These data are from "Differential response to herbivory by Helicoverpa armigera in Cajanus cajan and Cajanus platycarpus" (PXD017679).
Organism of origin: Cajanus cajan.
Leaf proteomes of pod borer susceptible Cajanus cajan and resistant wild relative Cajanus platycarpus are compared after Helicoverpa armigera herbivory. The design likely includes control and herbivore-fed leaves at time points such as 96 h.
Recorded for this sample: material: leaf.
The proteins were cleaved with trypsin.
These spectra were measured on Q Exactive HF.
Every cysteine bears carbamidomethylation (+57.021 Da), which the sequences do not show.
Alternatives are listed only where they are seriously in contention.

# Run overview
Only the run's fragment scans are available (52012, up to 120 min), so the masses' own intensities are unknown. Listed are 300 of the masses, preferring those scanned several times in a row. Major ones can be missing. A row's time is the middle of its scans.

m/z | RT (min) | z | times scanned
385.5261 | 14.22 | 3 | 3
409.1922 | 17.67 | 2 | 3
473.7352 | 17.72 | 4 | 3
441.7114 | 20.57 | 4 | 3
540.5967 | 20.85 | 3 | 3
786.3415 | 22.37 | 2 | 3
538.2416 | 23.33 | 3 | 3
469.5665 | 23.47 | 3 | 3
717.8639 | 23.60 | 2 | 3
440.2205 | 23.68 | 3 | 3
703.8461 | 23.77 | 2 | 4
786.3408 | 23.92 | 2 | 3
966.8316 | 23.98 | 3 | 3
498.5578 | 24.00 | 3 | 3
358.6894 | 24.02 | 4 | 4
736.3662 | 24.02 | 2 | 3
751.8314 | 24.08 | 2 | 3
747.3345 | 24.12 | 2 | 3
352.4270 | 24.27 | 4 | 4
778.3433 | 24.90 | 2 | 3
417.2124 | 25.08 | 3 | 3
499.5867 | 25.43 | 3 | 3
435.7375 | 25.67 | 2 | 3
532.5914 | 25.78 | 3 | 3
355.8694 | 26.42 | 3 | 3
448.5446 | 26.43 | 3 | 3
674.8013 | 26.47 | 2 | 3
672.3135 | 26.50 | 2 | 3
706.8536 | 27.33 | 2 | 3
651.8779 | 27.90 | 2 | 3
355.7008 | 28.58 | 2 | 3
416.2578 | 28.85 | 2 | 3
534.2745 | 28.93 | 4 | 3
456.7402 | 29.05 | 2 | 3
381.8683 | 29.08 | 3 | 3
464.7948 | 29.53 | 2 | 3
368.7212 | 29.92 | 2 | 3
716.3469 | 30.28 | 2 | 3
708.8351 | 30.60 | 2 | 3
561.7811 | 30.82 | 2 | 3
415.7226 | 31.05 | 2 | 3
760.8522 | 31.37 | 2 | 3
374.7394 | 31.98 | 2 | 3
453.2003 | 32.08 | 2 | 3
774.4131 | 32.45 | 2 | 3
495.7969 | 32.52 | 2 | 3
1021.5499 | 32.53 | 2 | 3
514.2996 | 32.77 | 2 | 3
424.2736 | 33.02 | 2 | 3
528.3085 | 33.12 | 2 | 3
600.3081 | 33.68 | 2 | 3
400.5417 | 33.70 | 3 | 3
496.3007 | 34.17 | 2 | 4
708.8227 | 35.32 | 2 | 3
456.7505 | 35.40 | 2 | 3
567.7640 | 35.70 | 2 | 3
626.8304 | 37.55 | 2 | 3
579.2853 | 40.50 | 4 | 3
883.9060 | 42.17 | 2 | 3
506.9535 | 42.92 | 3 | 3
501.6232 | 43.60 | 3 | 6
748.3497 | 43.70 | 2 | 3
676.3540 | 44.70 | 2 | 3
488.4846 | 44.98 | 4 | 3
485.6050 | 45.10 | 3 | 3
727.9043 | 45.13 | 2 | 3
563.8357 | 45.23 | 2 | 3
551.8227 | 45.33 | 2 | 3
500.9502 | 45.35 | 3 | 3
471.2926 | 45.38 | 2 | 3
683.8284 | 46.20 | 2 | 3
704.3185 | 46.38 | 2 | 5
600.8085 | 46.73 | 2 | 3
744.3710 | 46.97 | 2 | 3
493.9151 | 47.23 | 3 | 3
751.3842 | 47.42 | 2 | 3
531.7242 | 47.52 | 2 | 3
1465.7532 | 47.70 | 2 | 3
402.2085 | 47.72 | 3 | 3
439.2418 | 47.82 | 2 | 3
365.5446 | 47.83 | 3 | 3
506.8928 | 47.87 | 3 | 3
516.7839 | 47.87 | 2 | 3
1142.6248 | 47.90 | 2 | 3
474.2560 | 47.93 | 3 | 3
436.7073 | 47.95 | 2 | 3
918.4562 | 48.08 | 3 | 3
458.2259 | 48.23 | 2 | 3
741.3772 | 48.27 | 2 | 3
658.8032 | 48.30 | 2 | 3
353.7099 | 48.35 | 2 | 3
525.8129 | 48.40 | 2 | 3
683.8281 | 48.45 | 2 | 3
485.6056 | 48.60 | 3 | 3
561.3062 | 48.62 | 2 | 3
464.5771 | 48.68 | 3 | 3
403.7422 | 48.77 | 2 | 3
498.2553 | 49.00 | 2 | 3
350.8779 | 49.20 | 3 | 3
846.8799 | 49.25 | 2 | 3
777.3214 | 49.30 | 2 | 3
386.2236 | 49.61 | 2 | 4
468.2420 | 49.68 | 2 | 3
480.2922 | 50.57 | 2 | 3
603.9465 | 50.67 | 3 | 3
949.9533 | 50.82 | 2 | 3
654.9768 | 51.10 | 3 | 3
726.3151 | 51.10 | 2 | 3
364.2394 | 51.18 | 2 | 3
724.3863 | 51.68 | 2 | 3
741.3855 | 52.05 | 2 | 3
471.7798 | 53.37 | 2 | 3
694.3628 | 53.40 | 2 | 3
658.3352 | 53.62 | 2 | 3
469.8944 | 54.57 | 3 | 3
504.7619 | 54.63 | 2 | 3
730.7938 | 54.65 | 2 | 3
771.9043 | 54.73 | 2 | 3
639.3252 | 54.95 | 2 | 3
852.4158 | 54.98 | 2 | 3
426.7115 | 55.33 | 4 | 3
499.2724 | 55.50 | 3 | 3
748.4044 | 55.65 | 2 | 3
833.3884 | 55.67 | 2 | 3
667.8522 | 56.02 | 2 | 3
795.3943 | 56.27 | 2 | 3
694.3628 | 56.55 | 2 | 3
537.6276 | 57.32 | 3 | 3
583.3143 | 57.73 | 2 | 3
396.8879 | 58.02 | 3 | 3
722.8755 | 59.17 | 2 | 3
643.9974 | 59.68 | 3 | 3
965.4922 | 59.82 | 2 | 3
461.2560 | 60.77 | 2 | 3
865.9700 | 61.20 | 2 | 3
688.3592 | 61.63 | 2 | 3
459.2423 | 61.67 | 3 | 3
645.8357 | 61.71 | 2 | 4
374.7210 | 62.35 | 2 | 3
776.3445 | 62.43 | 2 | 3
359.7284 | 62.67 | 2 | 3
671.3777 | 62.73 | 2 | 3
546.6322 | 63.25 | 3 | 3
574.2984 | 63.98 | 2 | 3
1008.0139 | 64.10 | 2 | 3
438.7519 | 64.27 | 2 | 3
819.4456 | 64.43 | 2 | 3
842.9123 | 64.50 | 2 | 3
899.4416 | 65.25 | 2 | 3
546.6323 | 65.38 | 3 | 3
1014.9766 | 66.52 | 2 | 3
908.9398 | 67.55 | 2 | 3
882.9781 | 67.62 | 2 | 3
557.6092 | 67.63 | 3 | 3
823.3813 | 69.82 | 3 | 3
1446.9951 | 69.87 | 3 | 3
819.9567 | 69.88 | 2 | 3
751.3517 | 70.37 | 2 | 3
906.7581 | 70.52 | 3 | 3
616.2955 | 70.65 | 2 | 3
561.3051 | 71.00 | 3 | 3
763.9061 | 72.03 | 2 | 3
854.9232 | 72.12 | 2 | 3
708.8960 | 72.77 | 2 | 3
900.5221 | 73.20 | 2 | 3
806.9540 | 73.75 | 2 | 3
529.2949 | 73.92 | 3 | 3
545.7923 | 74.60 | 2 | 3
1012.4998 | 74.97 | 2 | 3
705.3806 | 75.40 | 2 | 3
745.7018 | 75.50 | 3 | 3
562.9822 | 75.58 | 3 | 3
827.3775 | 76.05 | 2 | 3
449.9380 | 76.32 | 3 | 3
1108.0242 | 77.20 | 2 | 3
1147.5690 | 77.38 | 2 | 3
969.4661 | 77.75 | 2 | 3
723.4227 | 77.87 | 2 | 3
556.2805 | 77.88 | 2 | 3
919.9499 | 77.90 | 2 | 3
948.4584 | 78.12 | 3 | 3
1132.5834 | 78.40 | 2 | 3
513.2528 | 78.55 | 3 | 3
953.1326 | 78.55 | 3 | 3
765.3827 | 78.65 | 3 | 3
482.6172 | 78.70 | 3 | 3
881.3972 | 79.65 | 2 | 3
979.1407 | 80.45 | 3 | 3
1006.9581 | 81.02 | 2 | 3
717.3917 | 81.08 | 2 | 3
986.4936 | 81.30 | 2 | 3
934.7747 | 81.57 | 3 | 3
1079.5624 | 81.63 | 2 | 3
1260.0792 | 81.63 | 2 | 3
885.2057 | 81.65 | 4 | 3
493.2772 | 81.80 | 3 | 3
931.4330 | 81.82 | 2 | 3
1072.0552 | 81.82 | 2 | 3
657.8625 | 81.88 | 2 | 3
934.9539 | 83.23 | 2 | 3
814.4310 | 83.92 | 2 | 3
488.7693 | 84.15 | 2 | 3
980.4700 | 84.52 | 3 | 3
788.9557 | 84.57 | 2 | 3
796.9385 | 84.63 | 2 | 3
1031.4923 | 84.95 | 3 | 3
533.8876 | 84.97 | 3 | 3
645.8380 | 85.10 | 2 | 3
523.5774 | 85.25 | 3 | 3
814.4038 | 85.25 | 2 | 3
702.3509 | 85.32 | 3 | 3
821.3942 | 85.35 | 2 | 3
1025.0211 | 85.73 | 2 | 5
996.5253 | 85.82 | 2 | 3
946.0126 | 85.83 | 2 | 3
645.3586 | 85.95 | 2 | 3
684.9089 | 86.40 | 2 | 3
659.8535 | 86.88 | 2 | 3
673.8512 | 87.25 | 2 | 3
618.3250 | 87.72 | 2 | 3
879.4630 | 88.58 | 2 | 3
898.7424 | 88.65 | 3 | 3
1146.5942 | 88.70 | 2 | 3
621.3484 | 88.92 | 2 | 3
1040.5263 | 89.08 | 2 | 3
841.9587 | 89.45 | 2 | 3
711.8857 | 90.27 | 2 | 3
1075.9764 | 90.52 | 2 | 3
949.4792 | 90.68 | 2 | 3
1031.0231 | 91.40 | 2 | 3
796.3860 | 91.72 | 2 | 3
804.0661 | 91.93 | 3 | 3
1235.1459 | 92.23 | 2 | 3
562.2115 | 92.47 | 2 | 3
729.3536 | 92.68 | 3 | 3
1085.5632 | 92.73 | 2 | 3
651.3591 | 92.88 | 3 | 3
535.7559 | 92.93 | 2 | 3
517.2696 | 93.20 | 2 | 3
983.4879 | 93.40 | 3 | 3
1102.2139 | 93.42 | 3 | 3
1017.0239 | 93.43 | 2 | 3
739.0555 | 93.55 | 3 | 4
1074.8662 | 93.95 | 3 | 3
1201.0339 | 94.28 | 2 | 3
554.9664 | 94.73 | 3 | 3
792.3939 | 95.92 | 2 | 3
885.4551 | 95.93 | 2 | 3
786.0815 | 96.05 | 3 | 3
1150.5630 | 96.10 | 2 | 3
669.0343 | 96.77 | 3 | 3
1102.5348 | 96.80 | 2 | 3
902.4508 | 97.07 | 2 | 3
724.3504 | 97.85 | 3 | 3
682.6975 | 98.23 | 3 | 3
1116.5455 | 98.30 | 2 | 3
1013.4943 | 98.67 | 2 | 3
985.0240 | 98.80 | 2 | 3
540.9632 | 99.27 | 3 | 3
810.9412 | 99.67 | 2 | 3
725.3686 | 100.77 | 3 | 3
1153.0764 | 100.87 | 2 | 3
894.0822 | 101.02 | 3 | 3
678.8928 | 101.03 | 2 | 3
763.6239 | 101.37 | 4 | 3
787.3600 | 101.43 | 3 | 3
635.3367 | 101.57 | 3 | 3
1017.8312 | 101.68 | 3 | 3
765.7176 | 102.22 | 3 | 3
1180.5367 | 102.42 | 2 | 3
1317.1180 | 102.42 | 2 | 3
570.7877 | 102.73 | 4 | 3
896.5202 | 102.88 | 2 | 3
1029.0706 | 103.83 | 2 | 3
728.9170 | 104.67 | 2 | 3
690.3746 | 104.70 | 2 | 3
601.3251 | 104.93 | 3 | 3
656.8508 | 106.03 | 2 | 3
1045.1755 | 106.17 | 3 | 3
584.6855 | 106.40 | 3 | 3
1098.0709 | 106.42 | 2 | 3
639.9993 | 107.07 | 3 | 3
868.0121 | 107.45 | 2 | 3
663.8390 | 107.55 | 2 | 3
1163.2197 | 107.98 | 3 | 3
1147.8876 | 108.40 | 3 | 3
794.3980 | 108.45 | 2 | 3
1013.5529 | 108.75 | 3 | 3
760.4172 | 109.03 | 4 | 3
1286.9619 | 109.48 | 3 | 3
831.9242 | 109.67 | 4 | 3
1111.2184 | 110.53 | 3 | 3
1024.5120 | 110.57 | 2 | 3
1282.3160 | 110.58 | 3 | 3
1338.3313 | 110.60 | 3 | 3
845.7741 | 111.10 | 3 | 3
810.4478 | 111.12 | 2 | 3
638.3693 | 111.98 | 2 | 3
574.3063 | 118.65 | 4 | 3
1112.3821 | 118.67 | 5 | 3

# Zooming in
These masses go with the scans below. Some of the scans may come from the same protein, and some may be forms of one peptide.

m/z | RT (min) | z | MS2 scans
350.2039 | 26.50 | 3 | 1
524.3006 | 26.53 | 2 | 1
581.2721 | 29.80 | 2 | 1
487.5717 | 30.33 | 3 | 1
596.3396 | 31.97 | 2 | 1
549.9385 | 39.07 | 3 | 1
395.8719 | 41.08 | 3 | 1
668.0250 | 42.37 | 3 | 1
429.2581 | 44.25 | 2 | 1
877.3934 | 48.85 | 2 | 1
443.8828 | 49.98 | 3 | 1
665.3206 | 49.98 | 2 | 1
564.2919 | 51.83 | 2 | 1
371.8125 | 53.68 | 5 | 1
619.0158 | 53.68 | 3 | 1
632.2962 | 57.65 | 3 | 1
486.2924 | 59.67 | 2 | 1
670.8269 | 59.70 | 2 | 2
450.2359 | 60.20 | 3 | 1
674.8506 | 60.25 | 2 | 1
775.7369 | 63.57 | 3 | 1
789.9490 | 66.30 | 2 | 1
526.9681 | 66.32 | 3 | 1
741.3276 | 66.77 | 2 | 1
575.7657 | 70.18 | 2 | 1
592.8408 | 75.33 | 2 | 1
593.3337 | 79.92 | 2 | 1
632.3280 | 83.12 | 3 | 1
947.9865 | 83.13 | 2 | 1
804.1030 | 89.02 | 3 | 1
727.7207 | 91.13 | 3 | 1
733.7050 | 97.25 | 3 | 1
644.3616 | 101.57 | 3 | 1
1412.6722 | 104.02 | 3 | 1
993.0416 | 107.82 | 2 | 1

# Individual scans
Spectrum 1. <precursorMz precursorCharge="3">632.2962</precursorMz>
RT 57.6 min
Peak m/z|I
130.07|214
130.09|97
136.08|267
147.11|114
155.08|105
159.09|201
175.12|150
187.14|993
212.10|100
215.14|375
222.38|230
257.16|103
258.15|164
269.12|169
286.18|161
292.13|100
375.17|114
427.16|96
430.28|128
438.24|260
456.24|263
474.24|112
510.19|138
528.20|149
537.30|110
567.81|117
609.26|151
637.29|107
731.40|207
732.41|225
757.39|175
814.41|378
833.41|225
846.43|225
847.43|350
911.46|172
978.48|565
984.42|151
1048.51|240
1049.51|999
Matched peaks: 130.09: y1-17 | 136.08: imm(Y) | 147.11: y1 | 159.09: imm(W) | 212.10: int(GGP) | 257.16: y2-18 | 258.15: y2-17 | 269.12: int(GGPG) | 375.17: int(PGGY) | 427.16: b4 | 438.24: y3 | 456.24: y8(2+) | 474.24: int(PGGYV) | 510.19: b5-18 | 528.20: b5 | 537.30: y4 | 609.26: b6-18 | 757.39: y6 | 814.41: y7 | 911.46: y8 | 984.42: b10
Best candidate: SDSHTVGWGGPGGYVYQK
Match probability: 90%
Protein: Methylenetetrahydrofolate reductase (KK1_032039, A0A151RV29)

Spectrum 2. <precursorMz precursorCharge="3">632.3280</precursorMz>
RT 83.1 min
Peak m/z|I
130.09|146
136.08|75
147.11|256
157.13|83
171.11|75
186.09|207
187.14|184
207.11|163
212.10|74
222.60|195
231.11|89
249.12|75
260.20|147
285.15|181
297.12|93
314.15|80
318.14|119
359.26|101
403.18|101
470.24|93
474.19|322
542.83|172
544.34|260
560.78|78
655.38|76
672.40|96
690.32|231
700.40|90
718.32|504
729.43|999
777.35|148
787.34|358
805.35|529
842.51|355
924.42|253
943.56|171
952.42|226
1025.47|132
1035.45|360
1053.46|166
Matched peaks: 130.09: y1-17 | 147.11: y1 | 171.11: int(LG) | 186.09: int(GQ) | 231.11: int(FT-18) | 249.12: int(FT) | 260.20: y2 | 285.15: int(GQV) | 314.15: int(QGQ) | 359.26: y3 | 403.18: b7(2+) | 474.19: b4 | 544.34: y5 | 655.38: y6-17 | 672.40: y6 | 690.32: a6 | 718.32: b6 | 729.43: y7 | 777.35: a7 | 787.34: b7-18 | 805.35: b7 | 842.51: y8 | 924.42: a8 | 943.56: y9 | 952.42: b8 | 1025.47: a9 | 1035.45: b9-18 | 1053.46: b9
Best candidate: DRDSPFSFTLGQGQVIK
Match probability: 99%
Protein: peptidylprolyl isomerase (KK1_010522, A0A151TW16)

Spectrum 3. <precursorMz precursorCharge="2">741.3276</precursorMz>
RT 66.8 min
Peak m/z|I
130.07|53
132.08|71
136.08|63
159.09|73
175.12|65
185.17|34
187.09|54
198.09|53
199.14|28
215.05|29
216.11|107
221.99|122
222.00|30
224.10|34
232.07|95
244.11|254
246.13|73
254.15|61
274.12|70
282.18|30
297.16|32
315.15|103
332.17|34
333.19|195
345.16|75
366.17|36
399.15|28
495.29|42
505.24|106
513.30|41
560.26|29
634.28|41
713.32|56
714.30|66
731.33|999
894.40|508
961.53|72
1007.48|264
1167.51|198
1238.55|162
Matched peaks: 136.08: imm(Y) | 159.09: imm(W) | 175.12: y1 | 216.11: a2 | 232.07: int(AC) | 244.11: b2 | 246.13: int(CL-28) | 274.12: int(CL) | 315.15: b3 | 333.19: y3 | 345.16: int(ACL) | 366.17: y7(2+) | 399.15: int(PEGD) | 505.24: y5 | 634.28: y6 | 713.32: y7-18 | 714.30: y7-17 | 731.33: y7 | 894.40: y8 | 1007.48: y9 | 1167.51: y10 | 1238.55: y11
Best candidate: GWACLYPEGDASR
Match probability: 99%
Protein: Methylenetetrahydrofolate reductase (KK1_032039, A0A151RV29)

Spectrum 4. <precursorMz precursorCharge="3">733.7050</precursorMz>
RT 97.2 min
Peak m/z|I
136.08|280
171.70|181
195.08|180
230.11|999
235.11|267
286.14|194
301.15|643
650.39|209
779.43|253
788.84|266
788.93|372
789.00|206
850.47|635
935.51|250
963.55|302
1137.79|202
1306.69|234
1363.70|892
Matched peaks: 136.08: imm(Y) | 230.11: b2 | 235.11: int(AY) | 286.14: int(LGD) | 301.15: b3 | 650.39: y5 | 779.43: y6 | 850.47: y7 | 963.55: y8 | 1306.69: y11 | 1363.70: y12
Best candidate: TQAYMQLGDLDLAEFDIKK
Match probability: 90%
Protein: peptidylprolyl isomerase (KK1_010522, A0A151TW16)

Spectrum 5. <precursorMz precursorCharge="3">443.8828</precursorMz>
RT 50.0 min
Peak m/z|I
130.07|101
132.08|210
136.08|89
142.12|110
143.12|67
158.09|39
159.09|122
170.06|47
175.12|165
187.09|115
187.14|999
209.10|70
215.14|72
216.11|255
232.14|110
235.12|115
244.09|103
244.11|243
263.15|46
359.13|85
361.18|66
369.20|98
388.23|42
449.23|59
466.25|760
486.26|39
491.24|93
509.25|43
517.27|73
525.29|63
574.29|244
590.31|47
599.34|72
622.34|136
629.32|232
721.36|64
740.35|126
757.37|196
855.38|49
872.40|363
Matched peaks: 136.08: imm(Y) | 158.09: y1-17 | 159.09: imm(W) | 175.12: y1 | 187.14: a2 | 215.14: b2 | 216.11: int(GW-28) | 232.14: y2 | 235.12: int(PH) | 244.09: int(DQ) | 244.11: int(GW) | 359.13: int(GWD) | 369.20: y3 | 449.23: y4-17 | 466.25: y4 | 629.32: y5 | 740.35: y6-17 | 757.37: y6 | 855.38: y7-17 | 872.40: y7
Best candidate: TIGWDQYPHGR
Match probability: 99%
Protein: Methylenetetrahydrofolate reductase (KK1_032039, A0A151RV29)
Another precursor seems to contribute: AHGGVSVFGGVGER, 3+, precursor 443.56. Ions: 209.10: b2 | 361.18: y3 | 509.25: b6 | 517.27: y5 | 574.29: y6

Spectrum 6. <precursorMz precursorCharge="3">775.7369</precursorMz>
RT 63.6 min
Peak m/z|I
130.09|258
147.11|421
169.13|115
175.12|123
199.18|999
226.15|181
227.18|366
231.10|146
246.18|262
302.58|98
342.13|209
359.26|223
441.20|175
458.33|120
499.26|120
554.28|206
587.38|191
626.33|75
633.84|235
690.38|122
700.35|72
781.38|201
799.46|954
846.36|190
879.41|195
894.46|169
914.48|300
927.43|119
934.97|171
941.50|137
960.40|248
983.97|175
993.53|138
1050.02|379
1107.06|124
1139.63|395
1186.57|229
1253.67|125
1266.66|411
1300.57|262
Matched peaks: 130.09: y1-17 | 147.11: y1 | 199.18: a2 | 226.15: int(PK) | 227.18: b2 | 231.10: int(TE) | 246.18: y2 | 342.13: int(PDE) | 359.26: y3 | 441.20: int(PDEV) | 458.33: y4 | 554.28: int(PDEVL) | 587.38: y5 | 700.35: y18(3+) | 799.46: y7 | 914.48: y8 | 934.97: y16(2+) | 983.97: b17(2+) | 1050.02: y18(2+) | 1139.63: y10 | 1186.57: b10 | 1253.67: y11
Best candidate: ILTEGDKWENPKDPDEVLVK
Match probability: 99%
Protein: peptidylprolyl isomerase (KK1_010522, A0A151TW16)

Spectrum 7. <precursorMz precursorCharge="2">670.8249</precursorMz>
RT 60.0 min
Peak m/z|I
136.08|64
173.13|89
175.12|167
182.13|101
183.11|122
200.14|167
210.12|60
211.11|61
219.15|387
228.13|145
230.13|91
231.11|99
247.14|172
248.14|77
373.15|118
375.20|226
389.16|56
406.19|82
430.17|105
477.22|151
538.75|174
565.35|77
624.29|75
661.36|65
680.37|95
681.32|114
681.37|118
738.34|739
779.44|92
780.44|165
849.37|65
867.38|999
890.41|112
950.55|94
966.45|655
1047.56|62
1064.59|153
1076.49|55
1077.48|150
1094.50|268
Matched peaks: 175.12: y1 | 200.14: int(VQ-28) | 219.15: a2 | 228.13: int(VQ) | 247.14: b2 | 375.20: b3 | 389.16: y3-17 | 406.19: y3 | 477.22: y4 | 538.75: y10-18(2+) | 624.29: y5 | 738.34: y7 | 849.37: y8-18 | 867.38: y8 | 966.45: y9 | 1076.49: y10-18 | 1077.48: b10-18 | 1094.50: y10
Best candidate: FVQVEGGFACAR
Match probability: 99%
Protein: Methylenetetrahydrofolate reductase (KK1_032039, A0A151RV29)

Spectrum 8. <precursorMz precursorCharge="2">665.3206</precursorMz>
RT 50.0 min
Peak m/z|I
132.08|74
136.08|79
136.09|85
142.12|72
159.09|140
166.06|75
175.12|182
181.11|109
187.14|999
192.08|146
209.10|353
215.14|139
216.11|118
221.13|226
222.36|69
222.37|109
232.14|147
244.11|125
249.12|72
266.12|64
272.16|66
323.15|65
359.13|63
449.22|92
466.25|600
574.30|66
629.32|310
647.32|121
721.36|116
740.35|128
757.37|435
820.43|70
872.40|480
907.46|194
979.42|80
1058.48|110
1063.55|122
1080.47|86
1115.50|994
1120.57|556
The same neutral mass as scan 5, in a different charge state and at about the same time. Recurring here: scan 5's b2, y1, y2, y4, y5, y6 and y7.
Matched peaks: 136.08: imm(Y) | 159.09: imm(W) | 175.12: y1 | 187.14: a2 | 215.14: b2 | 216.11: int(GW-28) | 232.14: y2 | 244.11: int(GW) | 272.16: b3 | 359.13: int(GWD) | 449.22: y4-17 | 466.25: y4 | 629.32: y5 | 740.35: y6-17 | 757.37: y6 | 872.40: y7 | 1058.48: y8 | 1115.50: y9
Best candidate: TIGWDQYPHGR
Match probability: 99%
Protein: Methylenetetrahydrofolate reductase (KK1_032039, A0A151RV29)
Another precursor seems to contribute: AHGGVSVFGGVGER, 2+, precursor 664.84. Ions: 209.10: b2 | 266.12: b3 | 323.15: b4 | 574.30: y6 | 721.36: y7 | 820.43: y8 | 907.46: y9 | 1063.55: y11 | 1120.57: y12

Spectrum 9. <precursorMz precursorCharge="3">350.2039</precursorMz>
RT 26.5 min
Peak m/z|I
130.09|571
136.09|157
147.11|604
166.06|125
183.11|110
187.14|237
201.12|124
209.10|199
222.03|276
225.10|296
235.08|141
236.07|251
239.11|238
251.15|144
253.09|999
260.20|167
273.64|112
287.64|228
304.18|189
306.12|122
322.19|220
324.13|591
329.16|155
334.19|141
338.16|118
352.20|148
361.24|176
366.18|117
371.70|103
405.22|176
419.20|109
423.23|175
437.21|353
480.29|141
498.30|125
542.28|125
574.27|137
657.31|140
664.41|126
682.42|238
Matched peaks: 130.09: y1-17 | 147.11: y1 | 201.12: a2 | 260.20: y2 | 322.19: int(HAL) | 324.13: int(DHA) | 334.19: int(LHT-18) | 352.20: int(LHT) | 361.24: y3 | 366.18: b3 | 419.20: b4-18 | 423.23: int(ALHT) | 437.21: b4 | 480.29: y4-18 | 498.30: y4 | 664.41: y6-18 | 682.42: y6
Best candidate: IDHALHTIK selected as M+1
Match probability: 99%
Protein: Methylenetetrahydrofolate reductase (KK1_032039, A0A151RV29)

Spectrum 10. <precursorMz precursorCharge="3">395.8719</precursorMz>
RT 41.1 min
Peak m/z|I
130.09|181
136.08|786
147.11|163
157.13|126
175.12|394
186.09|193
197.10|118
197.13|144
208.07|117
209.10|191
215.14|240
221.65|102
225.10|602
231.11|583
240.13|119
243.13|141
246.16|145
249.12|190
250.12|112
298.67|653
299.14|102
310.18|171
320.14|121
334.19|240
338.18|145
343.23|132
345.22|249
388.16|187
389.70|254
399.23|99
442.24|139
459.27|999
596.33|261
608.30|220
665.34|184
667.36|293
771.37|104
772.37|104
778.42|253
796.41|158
Matched peaks: 175.12: y1 | 209.10: int(AH) | 215.14: int(LE-28) | 243.13: int(LE) | 246.16: y2 | 249.12: a2 | 298.67: y5(2+) | 334.19: y6(2+) | 345.22: y3 | 389.70: y7-18(2+) | 442.24: y4-17 | 459.27: y4 | 596.33: y5 | 667.36: y6 | 796.41: y7
Best candidate: EFLEAHNVAR
Match probability: 99%
Protein: STS14 protein (KK1_013002, A0A151TI90)

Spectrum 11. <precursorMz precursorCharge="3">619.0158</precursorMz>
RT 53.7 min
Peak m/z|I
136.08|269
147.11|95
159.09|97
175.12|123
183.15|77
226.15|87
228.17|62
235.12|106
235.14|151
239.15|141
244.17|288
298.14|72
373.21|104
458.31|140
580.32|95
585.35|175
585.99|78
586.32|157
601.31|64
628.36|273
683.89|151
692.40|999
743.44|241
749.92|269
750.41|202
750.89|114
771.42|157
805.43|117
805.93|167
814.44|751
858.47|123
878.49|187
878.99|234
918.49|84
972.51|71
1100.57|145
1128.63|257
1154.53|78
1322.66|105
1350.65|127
Matched peaks: 147.11: y1 | 159.09: imm(W) | 226.15: y2-18 | 228.17: b2 | 244.17: y2 | 585.35: y5 | 585.99: y14(3+) | 586.32: y14(3+) 13C | 683.89: y11-17(2+) | 692.40: y11(2+) | 749.92: y12(2+) | 771.42: y6 | 805.43: y13-18(2+) | 805.93: y13-17(2+) | 814.44: y13(2+) | 878.49: y14(2+) | 878.99: y14(2+) 13C | 918.49: y7 | 1128.63: y9
Best candidate: VKEDVRPIFWANRPK
Match probability: 99%
Protein: Methylenetetrahydrofolate reductase (KK1_032039, A0A151RV29)

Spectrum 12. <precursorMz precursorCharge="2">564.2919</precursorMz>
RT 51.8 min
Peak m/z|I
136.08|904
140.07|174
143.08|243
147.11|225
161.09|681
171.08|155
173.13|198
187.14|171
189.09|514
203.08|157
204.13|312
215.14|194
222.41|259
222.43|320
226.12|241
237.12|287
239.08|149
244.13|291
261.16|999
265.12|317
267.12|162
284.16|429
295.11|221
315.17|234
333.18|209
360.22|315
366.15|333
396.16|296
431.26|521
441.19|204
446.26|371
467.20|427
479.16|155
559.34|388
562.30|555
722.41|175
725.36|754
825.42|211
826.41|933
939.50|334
Matched peaks: 136.08: imm(Y) | 147.11: y1 | 161.09: a2 | 171.08: b2-18 | 187.14: int(LT-28) | 189.09: b2 | 203.08: int(MA) | 215.14: int(LT) | 237.12: int(TY-28) | 244.13: y2-17 | 261.16: y2 | 265.12: int(TY) | 267.12: int(YM-28) | 284.16: b3-18 | 295.11: int(YM) | 360.22: y3 | 366.15: int(YMA) | 396.16: int(TYM) | 431.26: y4 | 467.20: int(TYMA) | 562.30: y5 | 725.36: y6 | 826.41: y7 | 939.50: y8
Best candidate: TSLTYMAVNK
Match probability: 99%
Protein: Methylenetetrahydrofolate reductase (KK1_032039, A0A151RV29)

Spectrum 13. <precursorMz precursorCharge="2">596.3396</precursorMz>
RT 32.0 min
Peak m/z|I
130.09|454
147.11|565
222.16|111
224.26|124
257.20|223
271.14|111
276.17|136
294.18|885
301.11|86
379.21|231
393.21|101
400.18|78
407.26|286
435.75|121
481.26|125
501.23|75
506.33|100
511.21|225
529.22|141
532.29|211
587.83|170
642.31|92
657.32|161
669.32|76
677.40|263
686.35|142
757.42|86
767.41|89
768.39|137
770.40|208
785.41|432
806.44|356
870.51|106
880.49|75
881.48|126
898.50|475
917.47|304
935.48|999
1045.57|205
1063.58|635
Matched peaks: 130.09: y1-17 | 147.11: y1 | 257.20: b2 | 271.14: int(GNV) | 276.17: y2-18 | 294.18: y2 | 301.11: int(EGN) | 393.21: b7(2+) | 400.18: int(EGNV) | 407.26: y3 | 506.33: y4 | 532.29: y9(2+) | 587.83: parent-17(2+) | 669.32: b6-17 | 677.40: y6 | 686.35: b6 | 757.42: a7 | 767.41: b7-18 | 768.39: b7-17 | 785.41: b7 | 806.44: y7 | 870.51: a8 | 880.49: b8-18 | 881.48: b8-17 | 898.50: b8 | 917.47: y8-18 | 935.48: y8 | 1045.57: b9 | 1063.58: y9
Best candidate: KKEEGNVLFK
Match probability: 99%
Protein: peptidylprolyl isomerase (KK1_010522, A0A151TW16)

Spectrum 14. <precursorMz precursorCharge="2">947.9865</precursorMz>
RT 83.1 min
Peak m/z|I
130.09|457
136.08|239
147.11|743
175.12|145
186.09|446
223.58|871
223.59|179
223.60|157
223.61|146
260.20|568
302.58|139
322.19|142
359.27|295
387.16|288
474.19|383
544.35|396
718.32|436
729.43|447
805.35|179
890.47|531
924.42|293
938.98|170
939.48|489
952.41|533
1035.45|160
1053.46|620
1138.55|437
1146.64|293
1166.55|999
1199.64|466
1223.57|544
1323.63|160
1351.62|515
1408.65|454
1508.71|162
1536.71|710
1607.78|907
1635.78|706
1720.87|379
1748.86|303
Same neutral mass as scan 2, in a different charge state and at about the same time. Recurring here: scan 2's b7, b8, b9, y1, y2, y3, y5 and y7.
Matched peaks: 130.09: y1-17 | 147.11: y1 | 186.09: int(GQ) | 260.20: y2 | 359.27: y3 | 387.16: b3 | 474.19: b4 | 544.35: y5 | 718.32: b6 | 729.43: y7 | 805.35: b7 | 890.47: y16(2+) | 924.42: a8 | 938.98: parent-18(2+) | 939.48: parent-17(2+) | 952.41: b8 | 1035.45: b9-18 | 1053.46: b9 | 1138.55: a10 | 1166.55: b10 | 1223.57: b11 | 1323.63: a12 | 1351.62: b12 | 1408.65: b13 | 1508.71: a14 | 1536.71: b14 | 1607.78: a15 | 1635.78: b15 | 1720.87: a16 | 1748.86: b16
Best candidate: DRDSPFSFTLGQGQVIK
Match probability: 99%
Protein: peptidylprolyl isomerase (KK1_010522, A0A151TW16)

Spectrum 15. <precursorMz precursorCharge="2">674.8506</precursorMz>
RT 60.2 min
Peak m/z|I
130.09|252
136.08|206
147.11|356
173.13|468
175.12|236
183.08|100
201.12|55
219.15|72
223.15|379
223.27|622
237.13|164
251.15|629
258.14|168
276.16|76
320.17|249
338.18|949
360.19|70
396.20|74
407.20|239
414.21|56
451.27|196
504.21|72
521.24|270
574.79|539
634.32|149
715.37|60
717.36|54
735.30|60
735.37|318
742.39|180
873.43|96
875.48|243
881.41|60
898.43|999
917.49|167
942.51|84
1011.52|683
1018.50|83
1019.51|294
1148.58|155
Matched peaks: 130.09: y1-17 | 136.08: imm(Y) | 147.11: y1 | 173.13: a2 | 201.12: b2 | 223.15: int(HL-28) | 237.13: int(VH) | 251.15: int(HL) | 258.14: y2-18 | 276.16: y2 | 320.17: b3-18 | 338.18: b3 | 407.20: y3 | 414.21: int(HLY) | 451.27: b4 | 504.21: y4-17 | 521.24: y4 | 574.79: y9(2+) | 634.32: y5 | 715.37: b6 | 717.36: y6-18 | 735.37: y6 | 881.41: y7-17 | 898.43: y7 | 942.51: b8 | 1011.52: y8 | 1148.58: y9
Best candidate: TVHLYTLNMEK
Match probability: 99%
Protein: Methylenetetrahydrofolate reductase (KK1_032039, A0A151RV29)

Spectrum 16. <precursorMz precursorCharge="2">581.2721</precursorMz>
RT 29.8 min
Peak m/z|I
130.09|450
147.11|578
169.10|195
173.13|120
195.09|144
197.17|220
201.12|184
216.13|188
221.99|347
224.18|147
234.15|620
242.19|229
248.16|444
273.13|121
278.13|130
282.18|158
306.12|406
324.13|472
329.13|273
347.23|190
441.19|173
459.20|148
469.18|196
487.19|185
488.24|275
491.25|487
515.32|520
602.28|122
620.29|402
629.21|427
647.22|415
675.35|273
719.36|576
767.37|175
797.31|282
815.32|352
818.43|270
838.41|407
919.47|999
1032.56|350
Matched peaks: 130.09: y1-17 | 147.11: y1 | 169.10: int(PA) | 173.13: int(LS-28) | 195.09: int(GH) | 201.12: int(LS) | 216.13: y2-18 | 234.15: y2 | 282.18: int(PAL) | 306.12: b3-18 | 324.13: b3 | 329.13: int(CPA) | 347.23: y3 | 459.20: a4 | 469.18: b4-18 | 487.19: b4 | 488.24: y8(2+) | 515.32: y5 | 629.21: b5-18 | 647.22: b5 | 675.35: y6 | 797.31: b7-18 | 815.32: b7 | 838.41: y7
Best candidate: EGHYCPALSK
Match probability: 99%
Protein: peptidylprolyl isomerase (KK1_010522, A0A151TW16)
Another precursor seems to contribute: KLTVVEGGETK, 2+, precursor 580.83. Ions: 242.19: b2 | 248.16: y2 | 491.25: y5 | 620.29: y6 | 719.36: y7 | 818.43: y8 | 919.47: y9 | 1032.56: y10

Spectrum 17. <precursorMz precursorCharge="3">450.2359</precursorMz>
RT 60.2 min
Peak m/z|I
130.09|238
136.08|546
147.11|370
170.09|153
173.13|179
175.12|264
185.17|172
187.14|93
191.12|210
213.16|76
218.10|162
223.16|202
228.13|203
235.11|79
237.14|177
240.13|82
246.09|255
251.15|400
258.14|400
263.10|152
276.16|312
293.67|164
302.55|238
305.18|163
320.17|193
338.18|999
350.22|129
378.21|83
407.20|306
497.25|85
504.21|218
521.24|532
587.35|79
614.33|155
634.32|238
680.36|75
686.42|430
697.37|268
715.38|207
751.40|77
The same neutral mass as scan 15, at another charge and at about the same time. Shared peaks include that scan's b3, b6, y1, y2, y3, y4 and y5.
Matched peaks: 130.09: y1-17 | 136.08: imm(Y) | 147.11: y1 | 173.13: a2 | 218.10: int(NM-28) | 223.16: int(HL-28) | 228.13: int(LN) | 237.14: int(VH) | 246.09: int(NM) | 251.15: int(HL) | 258.14: y2-18 | 276.16: y2 | 320.17: b3-18 | 338.18: b3 | 350.22: int(VHL) | 407.20: y3 | 504.21: y4-17 | 521.24: y4 | 614.33: b5 | 634.32: y5 | 697.37: b6-18 | 715.38: b6
Best candidate: TVHLYTLNMEK
Match probability: 99%
Protein: Methylenetetrahydrofolate reductase (KK1_032039, A0A151RV29)

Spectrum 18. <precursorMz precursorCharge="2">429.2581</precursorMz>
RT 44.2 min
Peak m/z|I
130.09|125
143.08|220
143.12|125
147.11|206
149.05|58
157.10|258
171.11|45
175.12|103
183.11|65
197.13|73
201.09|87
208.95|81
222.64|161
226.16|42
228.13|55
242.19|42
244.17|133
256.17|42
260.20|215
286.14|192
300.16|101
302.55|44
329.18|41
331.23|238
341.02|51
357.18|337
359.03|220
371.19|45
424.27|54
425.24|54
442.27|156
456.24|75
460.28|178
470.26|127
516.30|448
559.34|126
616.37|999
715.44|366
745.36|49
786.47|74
Matched peaks: 130.09: y1-17 | 143.08: b2 | 143.12: int(AV-28) | 147.11: y1 | 157.10: int(VG) | 171.11: int(AV) | 201.09: int(EA) | 228.13: int(AVG) | 242.19: y2-18 | 256.17: int(VGV) | 260.20: y2 | 286.14: int(GVE) | 300.16: int(VEA) | 331.23: y3 | 357.18: int(GVEA) | 442.27: y4-18 | 460.28: y4 | 559.34: y5 | 616.37: y6 | 715.44: y7 | 786.47: y8
Best candidate: AAVGVEALK
Match probability: 99%
Protein: STS14 protein (KK1_013002, A0A151TI90)

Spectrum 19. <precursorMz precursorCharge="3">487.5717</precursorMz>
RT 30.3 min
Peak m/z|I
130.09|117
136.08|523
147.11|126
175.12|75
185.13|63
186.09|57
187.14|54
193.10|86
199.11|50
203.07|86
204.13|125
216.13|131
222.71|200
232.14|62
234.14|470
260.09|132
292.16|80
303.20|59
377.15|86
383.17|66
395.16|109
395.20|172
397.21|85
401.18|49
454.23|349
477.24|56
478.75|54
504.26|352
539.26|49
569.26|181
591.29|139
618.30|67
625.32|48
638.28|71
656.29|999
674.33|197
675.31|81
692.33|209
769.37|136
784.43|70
Matched peaks: no ion series assigned
Best candidate: unidentified

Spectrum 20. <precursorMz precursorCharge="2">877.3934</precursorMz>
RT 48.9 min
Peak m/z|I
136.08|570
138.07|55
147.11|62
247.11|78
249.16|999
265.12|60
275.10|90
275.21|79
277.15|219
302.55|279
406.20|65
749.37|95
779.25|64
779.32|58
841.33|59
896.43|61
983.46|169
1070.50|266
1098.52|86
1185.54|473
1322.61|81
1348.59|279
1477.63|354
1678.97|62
Matched peaks: 136.08: imm(Y) | 147.11: y1 | 249.16: a2 | 275.21: y2 | 277.15: b2 | 406.20: b3 | 749.37: y6 | 896.43: y7 | 983.46: y8 | 1070.50: y9 | 1348.59: y11 | 1477.63: y12
Best candidate: YIEYDSSFSEEEKK
Match probability: 99%
Protein: peptidylprolyl isomerase (KK1_010522, A0A151TW16)

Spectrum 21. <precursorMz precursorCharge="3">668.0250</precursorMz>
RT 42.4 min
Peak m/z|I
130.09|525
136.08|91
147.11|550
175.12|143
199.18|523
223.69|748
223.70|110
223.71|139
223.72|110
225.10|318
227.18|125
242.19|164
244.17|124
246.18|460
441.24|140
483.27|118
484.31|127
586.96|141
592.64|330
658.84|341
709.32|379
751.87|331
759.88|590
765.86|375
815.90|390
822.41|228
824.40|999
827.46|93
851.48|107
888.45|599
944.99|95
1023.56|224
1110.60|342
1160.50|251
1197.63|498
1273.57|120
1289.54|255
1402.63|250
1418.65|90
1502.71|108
Matched peaks: 130.09: y1-17 | 136.08: imm(Y) | 147.11: y1 | 199.18: a2 | 227.18: b2 | 242.19: int(LK) | 244.17: y5(2+) | 246.18: y2 | 484.31: b4 | 592.64: y16(3+) | 759.88: y14(2+) | 815.90: y15-17(2+) | 822.41: b15(2+) | 824.40: y15(2+) | 827.46: y8 | 888.45: y16(2+) | 944.99: y17(2+)
Best candidate: ILKEGEGYERPNEGAIVK
Match probability: 99%
Protein: peptidylprolyl isomerase (KK1_010522, A0A151TW16)

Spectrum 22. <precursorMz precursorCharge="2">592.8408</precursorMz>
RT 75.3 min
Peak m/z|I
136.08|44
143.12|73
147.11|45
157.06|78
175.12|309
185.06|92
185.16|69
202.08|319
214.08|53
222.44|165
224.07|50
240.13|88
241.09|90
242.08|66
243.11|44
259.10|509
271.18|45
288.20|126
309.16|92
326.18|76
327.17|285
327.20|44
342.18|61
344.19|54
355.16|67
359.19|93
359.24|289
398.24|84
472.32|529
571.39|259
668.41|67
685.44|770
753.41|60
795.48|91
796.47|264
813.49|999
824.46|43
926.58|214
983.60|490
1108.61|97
Matched peaks: 175.12: y1 | 185.06: b2-17 | 202.08: b2 | 241.09: b3-18 | 242.08: b3-17 | 243.11: int(QN) | 259.10: b3 | 271.18: y2-17 | 288.20: y2 | 327.20: int(NVL) | 342.18: int(QNV) | 355.16: b4-17 | 359.24: y3 | 472.32: y4 | 571.39: y5 | 668.41: y6-17 | 685.44: y6 | 796.47: y7-17 | 813.49: y7 | 926.58: y8 | 983.60: y9
Best candidate: SNGLQNVLALR
Match probability: 99%
Protein: Methylenetetrahydrofolate reductase (KK1_032039, A0A151RV29)

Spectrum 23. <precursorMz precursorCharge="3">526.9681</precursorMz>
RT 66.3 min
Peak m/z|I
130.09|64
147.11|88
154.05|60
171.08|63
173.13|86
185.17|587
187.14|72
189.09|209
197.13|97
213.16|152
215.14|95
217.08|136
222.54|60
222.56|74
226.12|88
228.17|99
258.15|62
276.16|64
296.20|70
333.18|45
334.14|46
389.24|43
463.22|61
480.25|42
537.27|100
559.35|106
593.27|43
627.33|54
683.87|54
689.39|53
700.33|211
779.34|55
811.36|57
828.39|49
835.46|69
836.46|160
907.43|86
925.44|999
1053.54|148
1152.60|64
Matched peaks: 130.09: y1-17 | 147.11: y1 | 185.17: a2 | 187.14: int(LT-28) | 197.13: int(LT-18) | 213.16: b2 | 215.14: int(LT) | 226.12: int(PQ) | 228.17: int(VK) | 258.15: y2-18 | 276.16: y2 | 333.18: y3 | 334.14: int(FGE) | 463.22: y8(2+) | 480.25: y4 | 537.27: y5 | 593.27: int(PQYGF) | 627.33: y11(2+) | 683.87: y12(2+) | 700.33: y6 | 811.36: y7-17 | 828.39: y7 | 907.43: y8-18 | 925.44: y8 | 1053.54: y9 | 1152.60: y10
Best candidate: VILTVKPQYGFGEK
Match probability: 99%
Protein: peptidylprolyl isomerase (KK1_010522, A0A151TW16)

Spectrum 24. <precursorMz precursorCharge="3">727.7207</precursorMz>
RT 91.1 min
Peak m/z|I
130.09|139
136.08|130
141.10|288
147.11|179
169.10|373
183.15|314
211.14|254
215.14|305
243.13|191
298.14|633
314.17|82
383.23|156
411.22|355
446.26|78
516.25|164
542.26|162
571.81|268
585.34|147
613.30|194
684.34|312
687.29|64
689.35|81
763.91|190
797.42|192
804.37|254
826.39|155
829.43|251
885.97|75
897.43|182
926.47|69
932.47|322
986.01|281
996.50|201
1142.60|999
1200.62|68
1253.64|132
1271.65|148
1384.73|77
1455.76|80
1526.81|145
Matched peaks: 130.09: y1-17 | 141.10: int(PA-28) | 147.11: y1 | 169.10: int(PA) | 183.15: a2 | 211.14: b2 | 215.14: int(EI-28) | 243.13: int(EI) | 298.14: int(PAE) | 314.17: int(AEI) | 383.23: a4 | 411.22: b4 | 446.26: y4 | 542.26: int(PAEIM) | 571.81: y10(2+) | 613.30: int(PAEIMA) | 689.35: y6 | 763.91: y14(2+) | 797.42: b8 | 804.37: y7 | 829.43: y15(2+) | 885.97: y16(2+) | 932.47: y8 | 986.01: y18(2+) | 1142.60: y10 | 1253.64: y11-18 | 1271.65: y11 | 1384.73: y12 | 1455.76: y13 | 1526.81: y14
Best candidate: IPAEIMAALEPIKDNEEAVK
Match probability: 99%
Protein: Methylenetetrahydrofolate reductase (KK1_032039, A0A151RV29)

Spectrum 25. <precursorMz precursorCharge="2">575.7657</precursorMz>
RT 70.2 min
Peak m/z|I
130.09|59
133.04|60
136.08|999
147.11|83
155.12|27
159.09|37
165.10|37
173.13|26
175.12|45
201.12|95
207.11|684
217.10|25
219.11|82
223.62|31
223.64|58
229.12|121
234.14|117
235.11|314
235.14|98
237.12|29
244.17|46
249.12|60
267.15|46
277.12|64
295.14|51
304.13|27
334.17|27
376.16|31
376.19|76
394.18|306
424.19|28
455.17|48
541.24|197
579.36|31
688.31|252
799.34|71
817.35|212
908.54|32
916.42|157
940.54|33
Matched peaks: 130.09: y1-17 | 133.04: imm(C(cam)) | 136.08: imm(Y) | 147.11: y1 | 201.12: int(VE-28) | 207.11: a2 | 217.10: b2-18 | 229.12: int(VE) | 234.14: y2 | 235.11: b2 | 249.12: int(EF-28) | 267.15: int(FF-28) | 277.12: int(EF) | 295.14: int(FF) | 334.17: b3 | 376.16: y3-18 | 376.19: int(VEF) | 394.18: y3 | 424.19: int(EFF) | 455.17: int(FFC) | 541.24: y4 | 688.31: y5 | 799.34: y6-18 | 817.35: y6 | 916.42: y7
Best candidate: AYVEFFCSK
Match probability: 99%
Protein: Methylenetetrahydrofolate reductase (KK1_032039, A0A151RV29)

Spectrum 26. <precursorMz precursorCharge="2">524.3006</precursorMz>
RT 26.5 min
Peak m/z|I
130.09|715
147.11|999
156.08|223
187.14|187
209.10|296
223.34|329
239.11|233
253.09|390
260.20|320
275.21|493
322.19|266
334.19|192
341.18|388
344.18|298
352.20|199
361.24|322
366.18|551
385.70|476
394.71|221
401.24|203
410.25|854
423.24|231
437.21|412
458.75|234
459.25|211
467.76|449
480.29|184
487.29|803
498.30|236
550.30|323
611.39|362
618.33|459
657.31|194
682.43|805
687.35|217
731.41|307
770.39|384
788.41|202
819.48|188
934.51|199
Matched peaks: 130.09: y1-17 | 147.11: y1 | 209.10: int(HA) | 239.11: int(HT) | 253.09: int(DH) | 260.20: y2 | 322.19: int(HAL) | 334.19: int(LHT-18) | 344.18: b6(2+) | 352.20: int(LHT) | 361.24: y3 | 366.18: b3 | 385.70: b7-18(2+) | 394.71: b7(2+) | 401.24: y7-18(2+) | 410.25: y7(2+) | 423.24: int(ALHT) | 437.21: b4 | 458.75: y8-18(2+) | 459.25: y8-17(2+) | 467.76: y8(2+) | 480.29: y4-18 | 498.30: y4 | 550.30: b5 | 611.39: y5 | 682.43: y6 | 687.35: b6 | 770.39: b7-18 | 788.41: b7 | 819.48: y7 | 934.51: y8
Best candidate: IDHALHTIK
Match probability: 99%
Protein: Methylenetetrahydrofolate reductase (KK1_032039, A0A151RV29)

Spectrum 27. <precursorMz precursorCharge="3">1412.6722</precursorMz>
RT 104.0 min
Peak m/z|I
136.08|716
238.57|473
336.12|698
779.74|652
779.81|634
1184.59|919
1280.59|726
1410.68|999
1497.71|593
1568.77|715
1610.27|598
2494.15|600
Matched peaks: 136.08: imm(Y) | 336.12: b3 | 1184.59: y10 | 1410.68: y12 | 1497.71: y13 | 1568.77: y14
Best candidate: YGDYFGITVAGYPEAHPDVIESNGLASPEGYQNDLAYLK selected as M+2
Match probability: 50%
Alternatives: YGDYFGITVAGYPEAHPDVIESN(+0.98)GLASPEGYQNDLAYLK selected as M+1 (10%)
A deamidated peptide is hard to tell from a heavier isotope of the unmodified one.
Protein: Methylenetetrahydrofolate reductase (KK1_032039, A0A151RV29), if the peptide is right

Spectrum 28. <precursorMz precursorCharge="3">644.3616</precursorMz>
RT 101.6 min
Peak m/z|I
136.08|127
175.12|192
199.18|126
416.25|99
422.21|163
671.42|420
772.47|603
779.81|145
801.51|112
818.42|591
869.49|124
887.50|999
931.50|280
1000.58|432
Matched peaks: 175.12: y1 | 422.21: b4 | 671.42: y6 | 772.47: y7 | 818.42: b8 | 869.49: y8-18 | 887.50: y8 | 931.50: b9 | 1000.58: y9
Best candidate: VAHNPVAELLDTGNLVIR
Match probability: 90%
Protein: non-specific serine/threonine protein kinase (KK1_035398, A0A151RKT0)

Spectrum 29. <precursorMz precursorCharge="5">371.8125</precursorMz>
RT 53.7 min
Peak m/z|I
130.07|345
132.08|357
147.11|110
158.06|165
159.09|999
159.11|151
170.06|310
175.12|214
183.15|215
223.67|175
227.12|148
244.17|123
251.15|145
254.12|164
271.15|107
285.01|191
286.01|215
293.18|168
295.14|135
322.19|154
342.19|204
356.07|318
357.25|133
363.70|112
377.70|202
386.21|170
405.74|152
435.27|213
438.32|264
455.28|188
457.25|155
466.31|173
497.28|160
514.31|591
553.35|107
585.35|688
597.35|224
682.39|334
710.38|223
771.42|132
Same neutral mass as scan 11, in a different charge state and at about the same time. Recurring here: that scan's y1, y2, y5 and y6.
Matched peaks: 147.11: y1 | 159.09: imm(W) | 244.17: y2 | 293.18: y5(2+) | 342.19: int(ANR) | 377.70: y6-17(2+) | 386.21: y6(2+) | 466.31: int(VRPI) | 497.28: y4-17 | 514.31: y4 | 585.35: y5 | 710.38: b6-17 | 771.42: y6
Best candidate: VKEDVRPIFWANRPK
Match probability: 90%
Protein: Methylenetetrahydrofolate reductase (KK1_032039, A0A151RV29)

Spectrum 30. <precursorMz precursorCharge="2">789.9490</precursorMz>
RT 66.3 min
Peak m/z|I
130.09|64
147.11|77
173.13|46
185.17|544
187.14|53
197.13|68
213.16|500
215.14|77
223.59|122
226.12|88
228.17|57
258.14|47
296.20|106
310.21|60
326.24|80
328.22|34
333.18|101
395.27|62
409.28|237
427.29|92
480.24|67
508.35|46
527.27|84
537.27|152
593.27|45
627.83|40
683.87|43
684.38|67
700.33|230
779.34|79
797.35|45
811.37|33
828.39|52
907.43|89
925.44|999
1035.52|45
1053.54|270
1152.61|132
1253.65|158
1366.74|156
The same neutral mass as scan 23, in a different charge state and at about the same time. The peaks in common include that scan's y4, y5, y6, y7, y8, y9, y10 and y12(2+).
Matched peaks: 130.09: y1-17 | 147.11: y1 | 185.17: a2 | 187.14: int(LT-28) | 197.13: int(LT-18) | 213.16: b2 | 215.14: int(LT) | 226.12: int(PQ) | 228.17: int(VK) | 258.14: y2-18 | 310.21: int(ILT-18) | 326.24: b3 | 328.22: int(ILT) | 333.18: y3 | 409.28: b4-18 | 427.29: b4 | 480.24: y4 | 508.35: b5-18 | 527.27: y9(2+) | 537.27: y5 | 593.27: int(PQYGF) | 683.87: y12(2+) | 684.38: y12(2+) 13C | 700.33: y6 | 811.37: y7-17 | 828.39: y7 | 907.43: y8-18 | 925.44: y8 | 1035.52: y9-18 | 1053.54: y9 | 1152.61: y10 | 1253.65: y11 | 1366.74: y12
Best candidate: VILTVKPQYGFGEK
Match probability: 99%
Protein: peptidylprolyl isomerase (KK1_010522, A0A151TW16)

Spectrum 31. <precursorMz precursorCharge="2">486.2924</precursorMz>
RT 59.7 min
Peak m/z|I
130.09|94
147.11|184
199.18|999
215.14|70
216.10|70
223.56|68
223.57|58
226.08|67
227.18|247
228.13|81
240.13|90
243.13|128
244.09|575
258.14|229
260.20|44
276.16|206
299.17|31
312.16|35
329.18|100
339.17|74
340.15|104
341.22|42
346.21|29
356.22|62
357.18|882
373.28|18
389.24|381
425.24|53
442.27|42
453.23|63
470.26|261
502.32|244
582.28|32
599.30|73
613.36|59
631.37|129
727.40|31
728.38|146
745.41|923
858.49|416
Matched peaks: 130.09: y1-17 | 147.11: y1 | 199.18: a2 | 215.14: int(EL-28) | 216.10: int(NE-28) | 226.08: int(NE-18) | 227.18: b2 | 228.13: int(IN) | 243.13: int(EL) | 244.09: int(NE) | 258.14: y2-18 | 276.16: y2 | 339.17: int(INE-18) | 341.22: b3 | 356.22: int(ELL) | 357.18: int(INE) | 389.24: y3 | 442.27: a4 | 453.23: b4-17 | 470.26: b4 | 502.32: y4 | 613.36: y5-18 | 631.37: y5 | 727.40: y6-18 | 728.38: y6-17 | 745.41: y6 | 858.49: y7
Best candidate: IINELLEK
Match probability: 99%
Protein: Methylenetetrahydrofolate reductase (KK1_032039, A0A151RV29)

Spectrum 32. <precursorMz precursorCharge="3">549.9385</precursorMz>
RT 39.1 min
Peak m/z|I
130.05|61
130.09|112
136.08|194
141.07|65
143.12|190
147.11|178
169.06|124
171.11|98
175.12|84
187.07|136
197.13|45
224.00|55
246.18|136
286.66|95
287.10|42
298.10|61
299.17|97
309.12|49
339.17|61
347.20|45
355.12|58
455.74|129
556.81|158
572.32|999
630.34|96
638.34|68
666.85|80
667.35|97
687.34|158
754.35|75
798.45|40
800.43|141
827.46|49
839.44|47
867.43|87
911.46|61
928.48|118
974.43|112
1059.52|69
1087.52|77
Relative to scan 21, the neutral mass is about 354.26 Da lighter. The peaks in common include scan 21's y1, y2 and y8.
Matched peaks: 130.09: y1-17 | 136.08: imm(Y) | 147.11: y1 | 169.06: b2-18 | 187.07: b2 | 246.18: y2 | 298.10: b3-18 | 355.12: b4-18 | 556.81: y10(2+) | 638.34: y11(2+) | 666.85: y12(2+) | 667.35: y12(2+) 13C | 827.46: y8
Best candidate: EGEGYERPNEGAIVK
Match probability: 99%
Protein: peptidylprolyl isomerase (KK1_010522, A0A151TW16)
Another precursor seems to contribute: AVQLDPQTAR, 2+, precursor 549.80. Ions: 171.11: b2 | 175.12: y1 | 299.17: b3 | 347.20: y3 | 572.32: y5 | 687.34: y6 | 800.43: y7 | 928.48: y8

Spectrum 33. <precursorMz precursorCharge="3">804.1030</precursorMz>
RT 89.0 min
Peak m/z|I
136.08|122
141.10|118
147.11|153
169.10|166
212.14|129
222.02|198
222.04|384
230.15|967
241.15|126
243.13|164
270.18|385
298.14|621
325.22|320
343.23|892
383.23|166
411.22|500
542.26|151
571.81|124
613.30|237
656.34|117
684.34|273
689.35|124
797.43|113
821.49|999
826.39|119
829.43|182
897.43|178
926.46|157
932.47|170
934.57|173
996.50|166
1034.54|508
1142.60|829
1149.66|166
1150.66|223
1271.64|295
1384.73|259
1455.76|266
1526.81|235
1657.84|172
Against scan 24, this peptide measures about 229.15 Da heavier. The peaks in common include that scan's y8, y10, y10(2+), y11, y12, y13, y14 and y15(2+).
Matched peaks: 141.10: int(PA-28) | 147.11: y1 | 169.10: int(PA) | 212.14: b2-18 | 230.15: b2 | 243.13: int(EI) | 298.14: int(PAE) | 325.22: b3-18 | 343.23: b3 | 411.22: int(IPAE) | 542.26: int(PAEIM) | 571.81: y10(2+) | 613.30: int(PAEIMA) | 689.35: y6 | 829.43: y15(2+) | 932.47: y8 | 1034.54: y19(2+) | 1142.60: y10 | 1271.64: y11 | 1384.73: y12 | 1455.76: y13 | 1526.81: y14 | 1657.84: y15
Best candidate: TKIPAEIMAALEPIKDNEEAVK
Match probability: 99%
Protein: Methylenetetrahydrofolate reductase (KK1_032039, A0A151RV29)

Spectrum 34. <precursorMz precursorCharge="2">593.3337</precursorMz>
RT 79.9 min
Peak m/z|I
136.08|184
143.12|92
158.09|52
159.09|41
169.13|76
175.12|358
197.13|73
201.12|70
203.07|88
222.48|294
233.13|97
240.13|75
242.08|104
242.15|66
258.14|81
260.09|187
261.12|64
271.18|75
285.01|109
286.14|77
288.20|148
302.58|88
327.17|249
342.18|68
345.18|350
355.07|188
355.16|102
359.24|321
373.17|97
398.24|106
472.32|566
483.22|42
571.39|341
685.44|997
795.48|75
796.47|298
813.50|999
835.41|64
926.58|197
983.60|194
Compared with scan 22, this peptide measures about 0.99 Da heavier. The peaks in common include scan 22's y2, y3, y4, y5, y6, y7, y8 and y9. Shifted by that mass: that scan's b2 to 203.07, b3 to 260.09.
Matched peaks: 158.09: y1-17 | 175.12: y1 | 203.07: b2 | 242.08: b3-18 | 242.15: int(LQ) | 260.09: b3 | 271.18: y2-17 | 286.14: int(N(+0.98)GL) | 288.20: y2 | 342.18: int(QNV) | 345.18: a4 | 355.16: b4-18 | 359.24: y3 | 373.17: b4 | 398.24: int(NVLA) | 472.32: y4 | 483.22: b5-18 | 571.39: y5 | 685.44: y6 | 796.47: y7-17 | 813.50: y7 | 926.58: y8 | 983.60: y9
Best candidate: SN(+0.98)GLQNVLALR
Match probability: 98%
Protein: Methylenetetrahydrofolate reductase (KK1_032039, A0A151RV29)

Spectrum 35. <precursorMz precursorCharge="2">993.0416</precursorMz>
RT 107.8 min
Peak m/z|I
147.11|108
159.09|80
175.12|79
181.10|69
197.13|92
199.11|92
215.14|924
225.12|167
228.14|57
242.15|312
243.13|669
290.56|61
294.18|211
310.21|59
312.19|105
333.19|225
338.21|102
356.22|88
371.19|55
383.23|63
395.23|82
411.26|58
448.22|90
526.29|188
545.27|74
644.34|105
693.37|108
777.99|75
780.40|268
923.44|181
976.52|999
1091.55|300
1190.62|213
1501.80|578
Matched peaks: 147.11: y1 | 159.09: imm(W) | 181.10: int(PT-18) | 197.13: int(PV) | 199.11: int(PT) | 215.14: a2 | 225.12: b2-18 | 242.15: int(IQ) | 243.13: b2 | 294.18: int(PTI-18) | 312.19: int(PTI) | 333.19: y2 | 338.21: b3-18 | 356.22: b3 | 411.26: int(PTIV) | 448.22: int(VSFN) | 526.29: int(PTIVD) | 545.27: int(PVSFN) | 644.34: int(PVSFNV) | 693.37: y5 | 780.40: y6 | 976.52: y8 | 1091.55: y9 | 1190.62: y10 | 1501.80: y13
Best candidate: EIIQPTIVDPVSFNVWK
Match probability: 99%
Protein: Methylenetetrahydrofolate reductase (KK1_032039, A0A151RV29)

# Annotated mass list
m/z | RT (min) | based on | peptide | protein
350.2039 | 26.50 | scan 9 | IDHALHTIK selected as M+1 | Methylenetetrahydrofolate reductase (A0A151RV29)
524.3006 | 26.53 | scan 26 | IDHALHTIK | Methylenetetrahydrofolate reductase (A0A151RV29)
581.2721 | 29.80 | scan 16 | EGHYCPALSK | peptidylprolyl isomerase (A0A151TW16)
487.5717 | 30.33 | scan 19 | unknown | -
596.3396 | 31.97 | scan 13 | KKEEGNVLFK | peptidylprolyl isomerase (A0A151TW16)
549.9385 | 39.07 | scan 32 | EGEGYERPNEGAIVK | peptidylprolyl isomerase (A0A151TW16)
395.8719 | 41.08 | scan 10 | EFLEAHNVAR | STS14 protein (A0A151TI90)
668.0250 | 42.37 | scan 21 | ILKEGEGYERPNEGAIVK | peptidylprolyl isomerase (A0A151TW16)
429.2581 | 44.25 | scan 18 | AAVGVEALK | STS14 protein (A0A151TI90)
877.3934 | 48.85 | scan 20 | YIEYDSSFSEEEKK | peptidylprolyl isomerase (A0A151TW16)
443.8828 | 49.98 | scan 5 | TIGWDQYPHGR | Methylenetetrahydrofolate reductase (A0A151RV29)
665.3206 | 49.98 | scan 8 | TIGWDQYPHGR | Methylenetetrahydrofolate reductase (A0A151RV29)
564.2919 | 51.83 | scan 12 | TSLTYMAVNK | Methylenetetrahydrofolate reductase (A0A151RV29)
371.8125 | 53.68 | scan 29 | VKEDVRPIFWANRPK | Methylenetetrahydrofolate reductase (A0A151RV29)
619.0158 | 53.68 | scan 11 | VKEDVRPIFWANRPK | Methylenetetrahydrofolate reductase (A0A151RV29)
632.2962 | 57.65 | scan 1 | SDSHTVGWGGPGGYVYQK | Methylenetetrahydrofolate reductase (A0A151RV29)
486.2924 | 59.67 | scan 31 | IINELLEK | Methylenetetrahydrofolate reductase (A0A151RV29)
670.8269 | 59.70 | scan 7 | FVQVEGGFACAR | Methylenetetrahydrofolate reductase (A0A151RV29)
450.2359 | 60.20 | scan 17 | TVHLYTLNMEK | Methylenetetrahydrofolate reductase (A0A151RV29)
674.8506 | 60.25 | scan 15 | TVHLYTLNMEK | Methylenetetrahydrofolate reductase (A0A151RV29)
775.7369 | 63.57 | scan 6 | ILTEGDKWENPKDPDEVLVK | peptidylprolyl isomerase (A0A151TW16)
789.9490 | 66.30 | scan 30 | VILTVKPQYGFGEK | peptidylprolyl isomerase (A0A151TW16)
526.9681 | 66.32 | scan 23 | VILTVKPQYGFGEK | peptidylprolyl isomerase (A0A151TW16)
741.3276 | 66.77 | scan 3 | GWACLYPEGDASR | Methylenetetrahydrofolate reductase (A0A151RV29)
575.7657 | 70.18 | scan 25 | AYVEFFCSK | Methylenetetrahydrofolate reductase (A0A151RV29)
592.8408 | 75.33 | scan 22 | SNGLQNVLALR | Methylenetetrahydrofolate reductase (A0A151RV29)
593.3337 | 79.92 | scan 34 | SN(+0.98)GLQNVLALR | Methylenetetrahydrofolate reductase (A0A151RV29)
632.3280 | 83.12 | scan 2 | DRDSPFSFTLGQGQVIK | peptidylprolyl isomerase (A0A151TW16)
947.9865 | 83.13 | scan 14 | DRDSPFSFTLGQGQVIK | peptidylprolyl isomerase (A0A151TW16)
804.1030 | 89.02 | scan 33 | TKIPAEIMAALEPIKDNEEAVK | Methylenetetrahydrofolate reductase (A0A151RV29)
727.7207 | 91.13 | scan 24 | IPAEIMAALEPIKDNEEAVK | Methylenetetrahydrofolate reductase (A0A151RV29)
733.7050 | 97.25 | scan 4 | TQAYMQLGDLDLAEFDIKK | peptidylprolyl isomerase (A0A151TW16)
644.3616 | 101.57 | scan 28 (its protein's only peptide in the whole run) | VAHNPVAELLDTGNLVIR | non-specific serine/threonine protein kinase (A0A151RKT0) (rests on one peptide)
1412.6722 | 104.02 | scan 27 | YGDYFGITVAGYPEAHPDVIESNGLASPEGYQNDLAYLK selected as M+2 (only a guess) | Methylenetetrahydrofolate reductase (A0A151RV29), if the peptide is right
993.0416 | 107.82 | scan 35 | EIIQPTIVDPVSFNVWK | Methylenetetrahydrofolate reductase (A0A151RV29)

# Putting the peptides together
- Scans 1, 3, 5, 7, 8, 9, 11, 12, 15, 17, 22, 24, 25, 26, 29, 31, 33, 34 and 35: 14 peptides of Methylenetetrahydrofolate reductase (KK1_032039, A0A151RV29). These scans cover residues 55-74, 84-95, 202-223, 244-254, 286-300, 306-316, 386-393, 413-439, 453-462, 487-503 and 513-525 of its 557 residues. Scan 27 may belong here too.
- Scans 2, 4, 6, 13, 14, 16, 20, 21, 23, 30 and 32: 9 peptides of peptidylprolyl isomerase (KK1_010522, A0A151TW16). These scans cover residues 71-87, 152-171, 194-203, 214-227, 269-286, 395-404, 421-434 and 482-500 of its 545 residues.
- Scans 10 and 18: 2 peptides of STS14 protein (KK1_013002, A0A151TI90). These scans cover residues 322-340 of its 458 residues.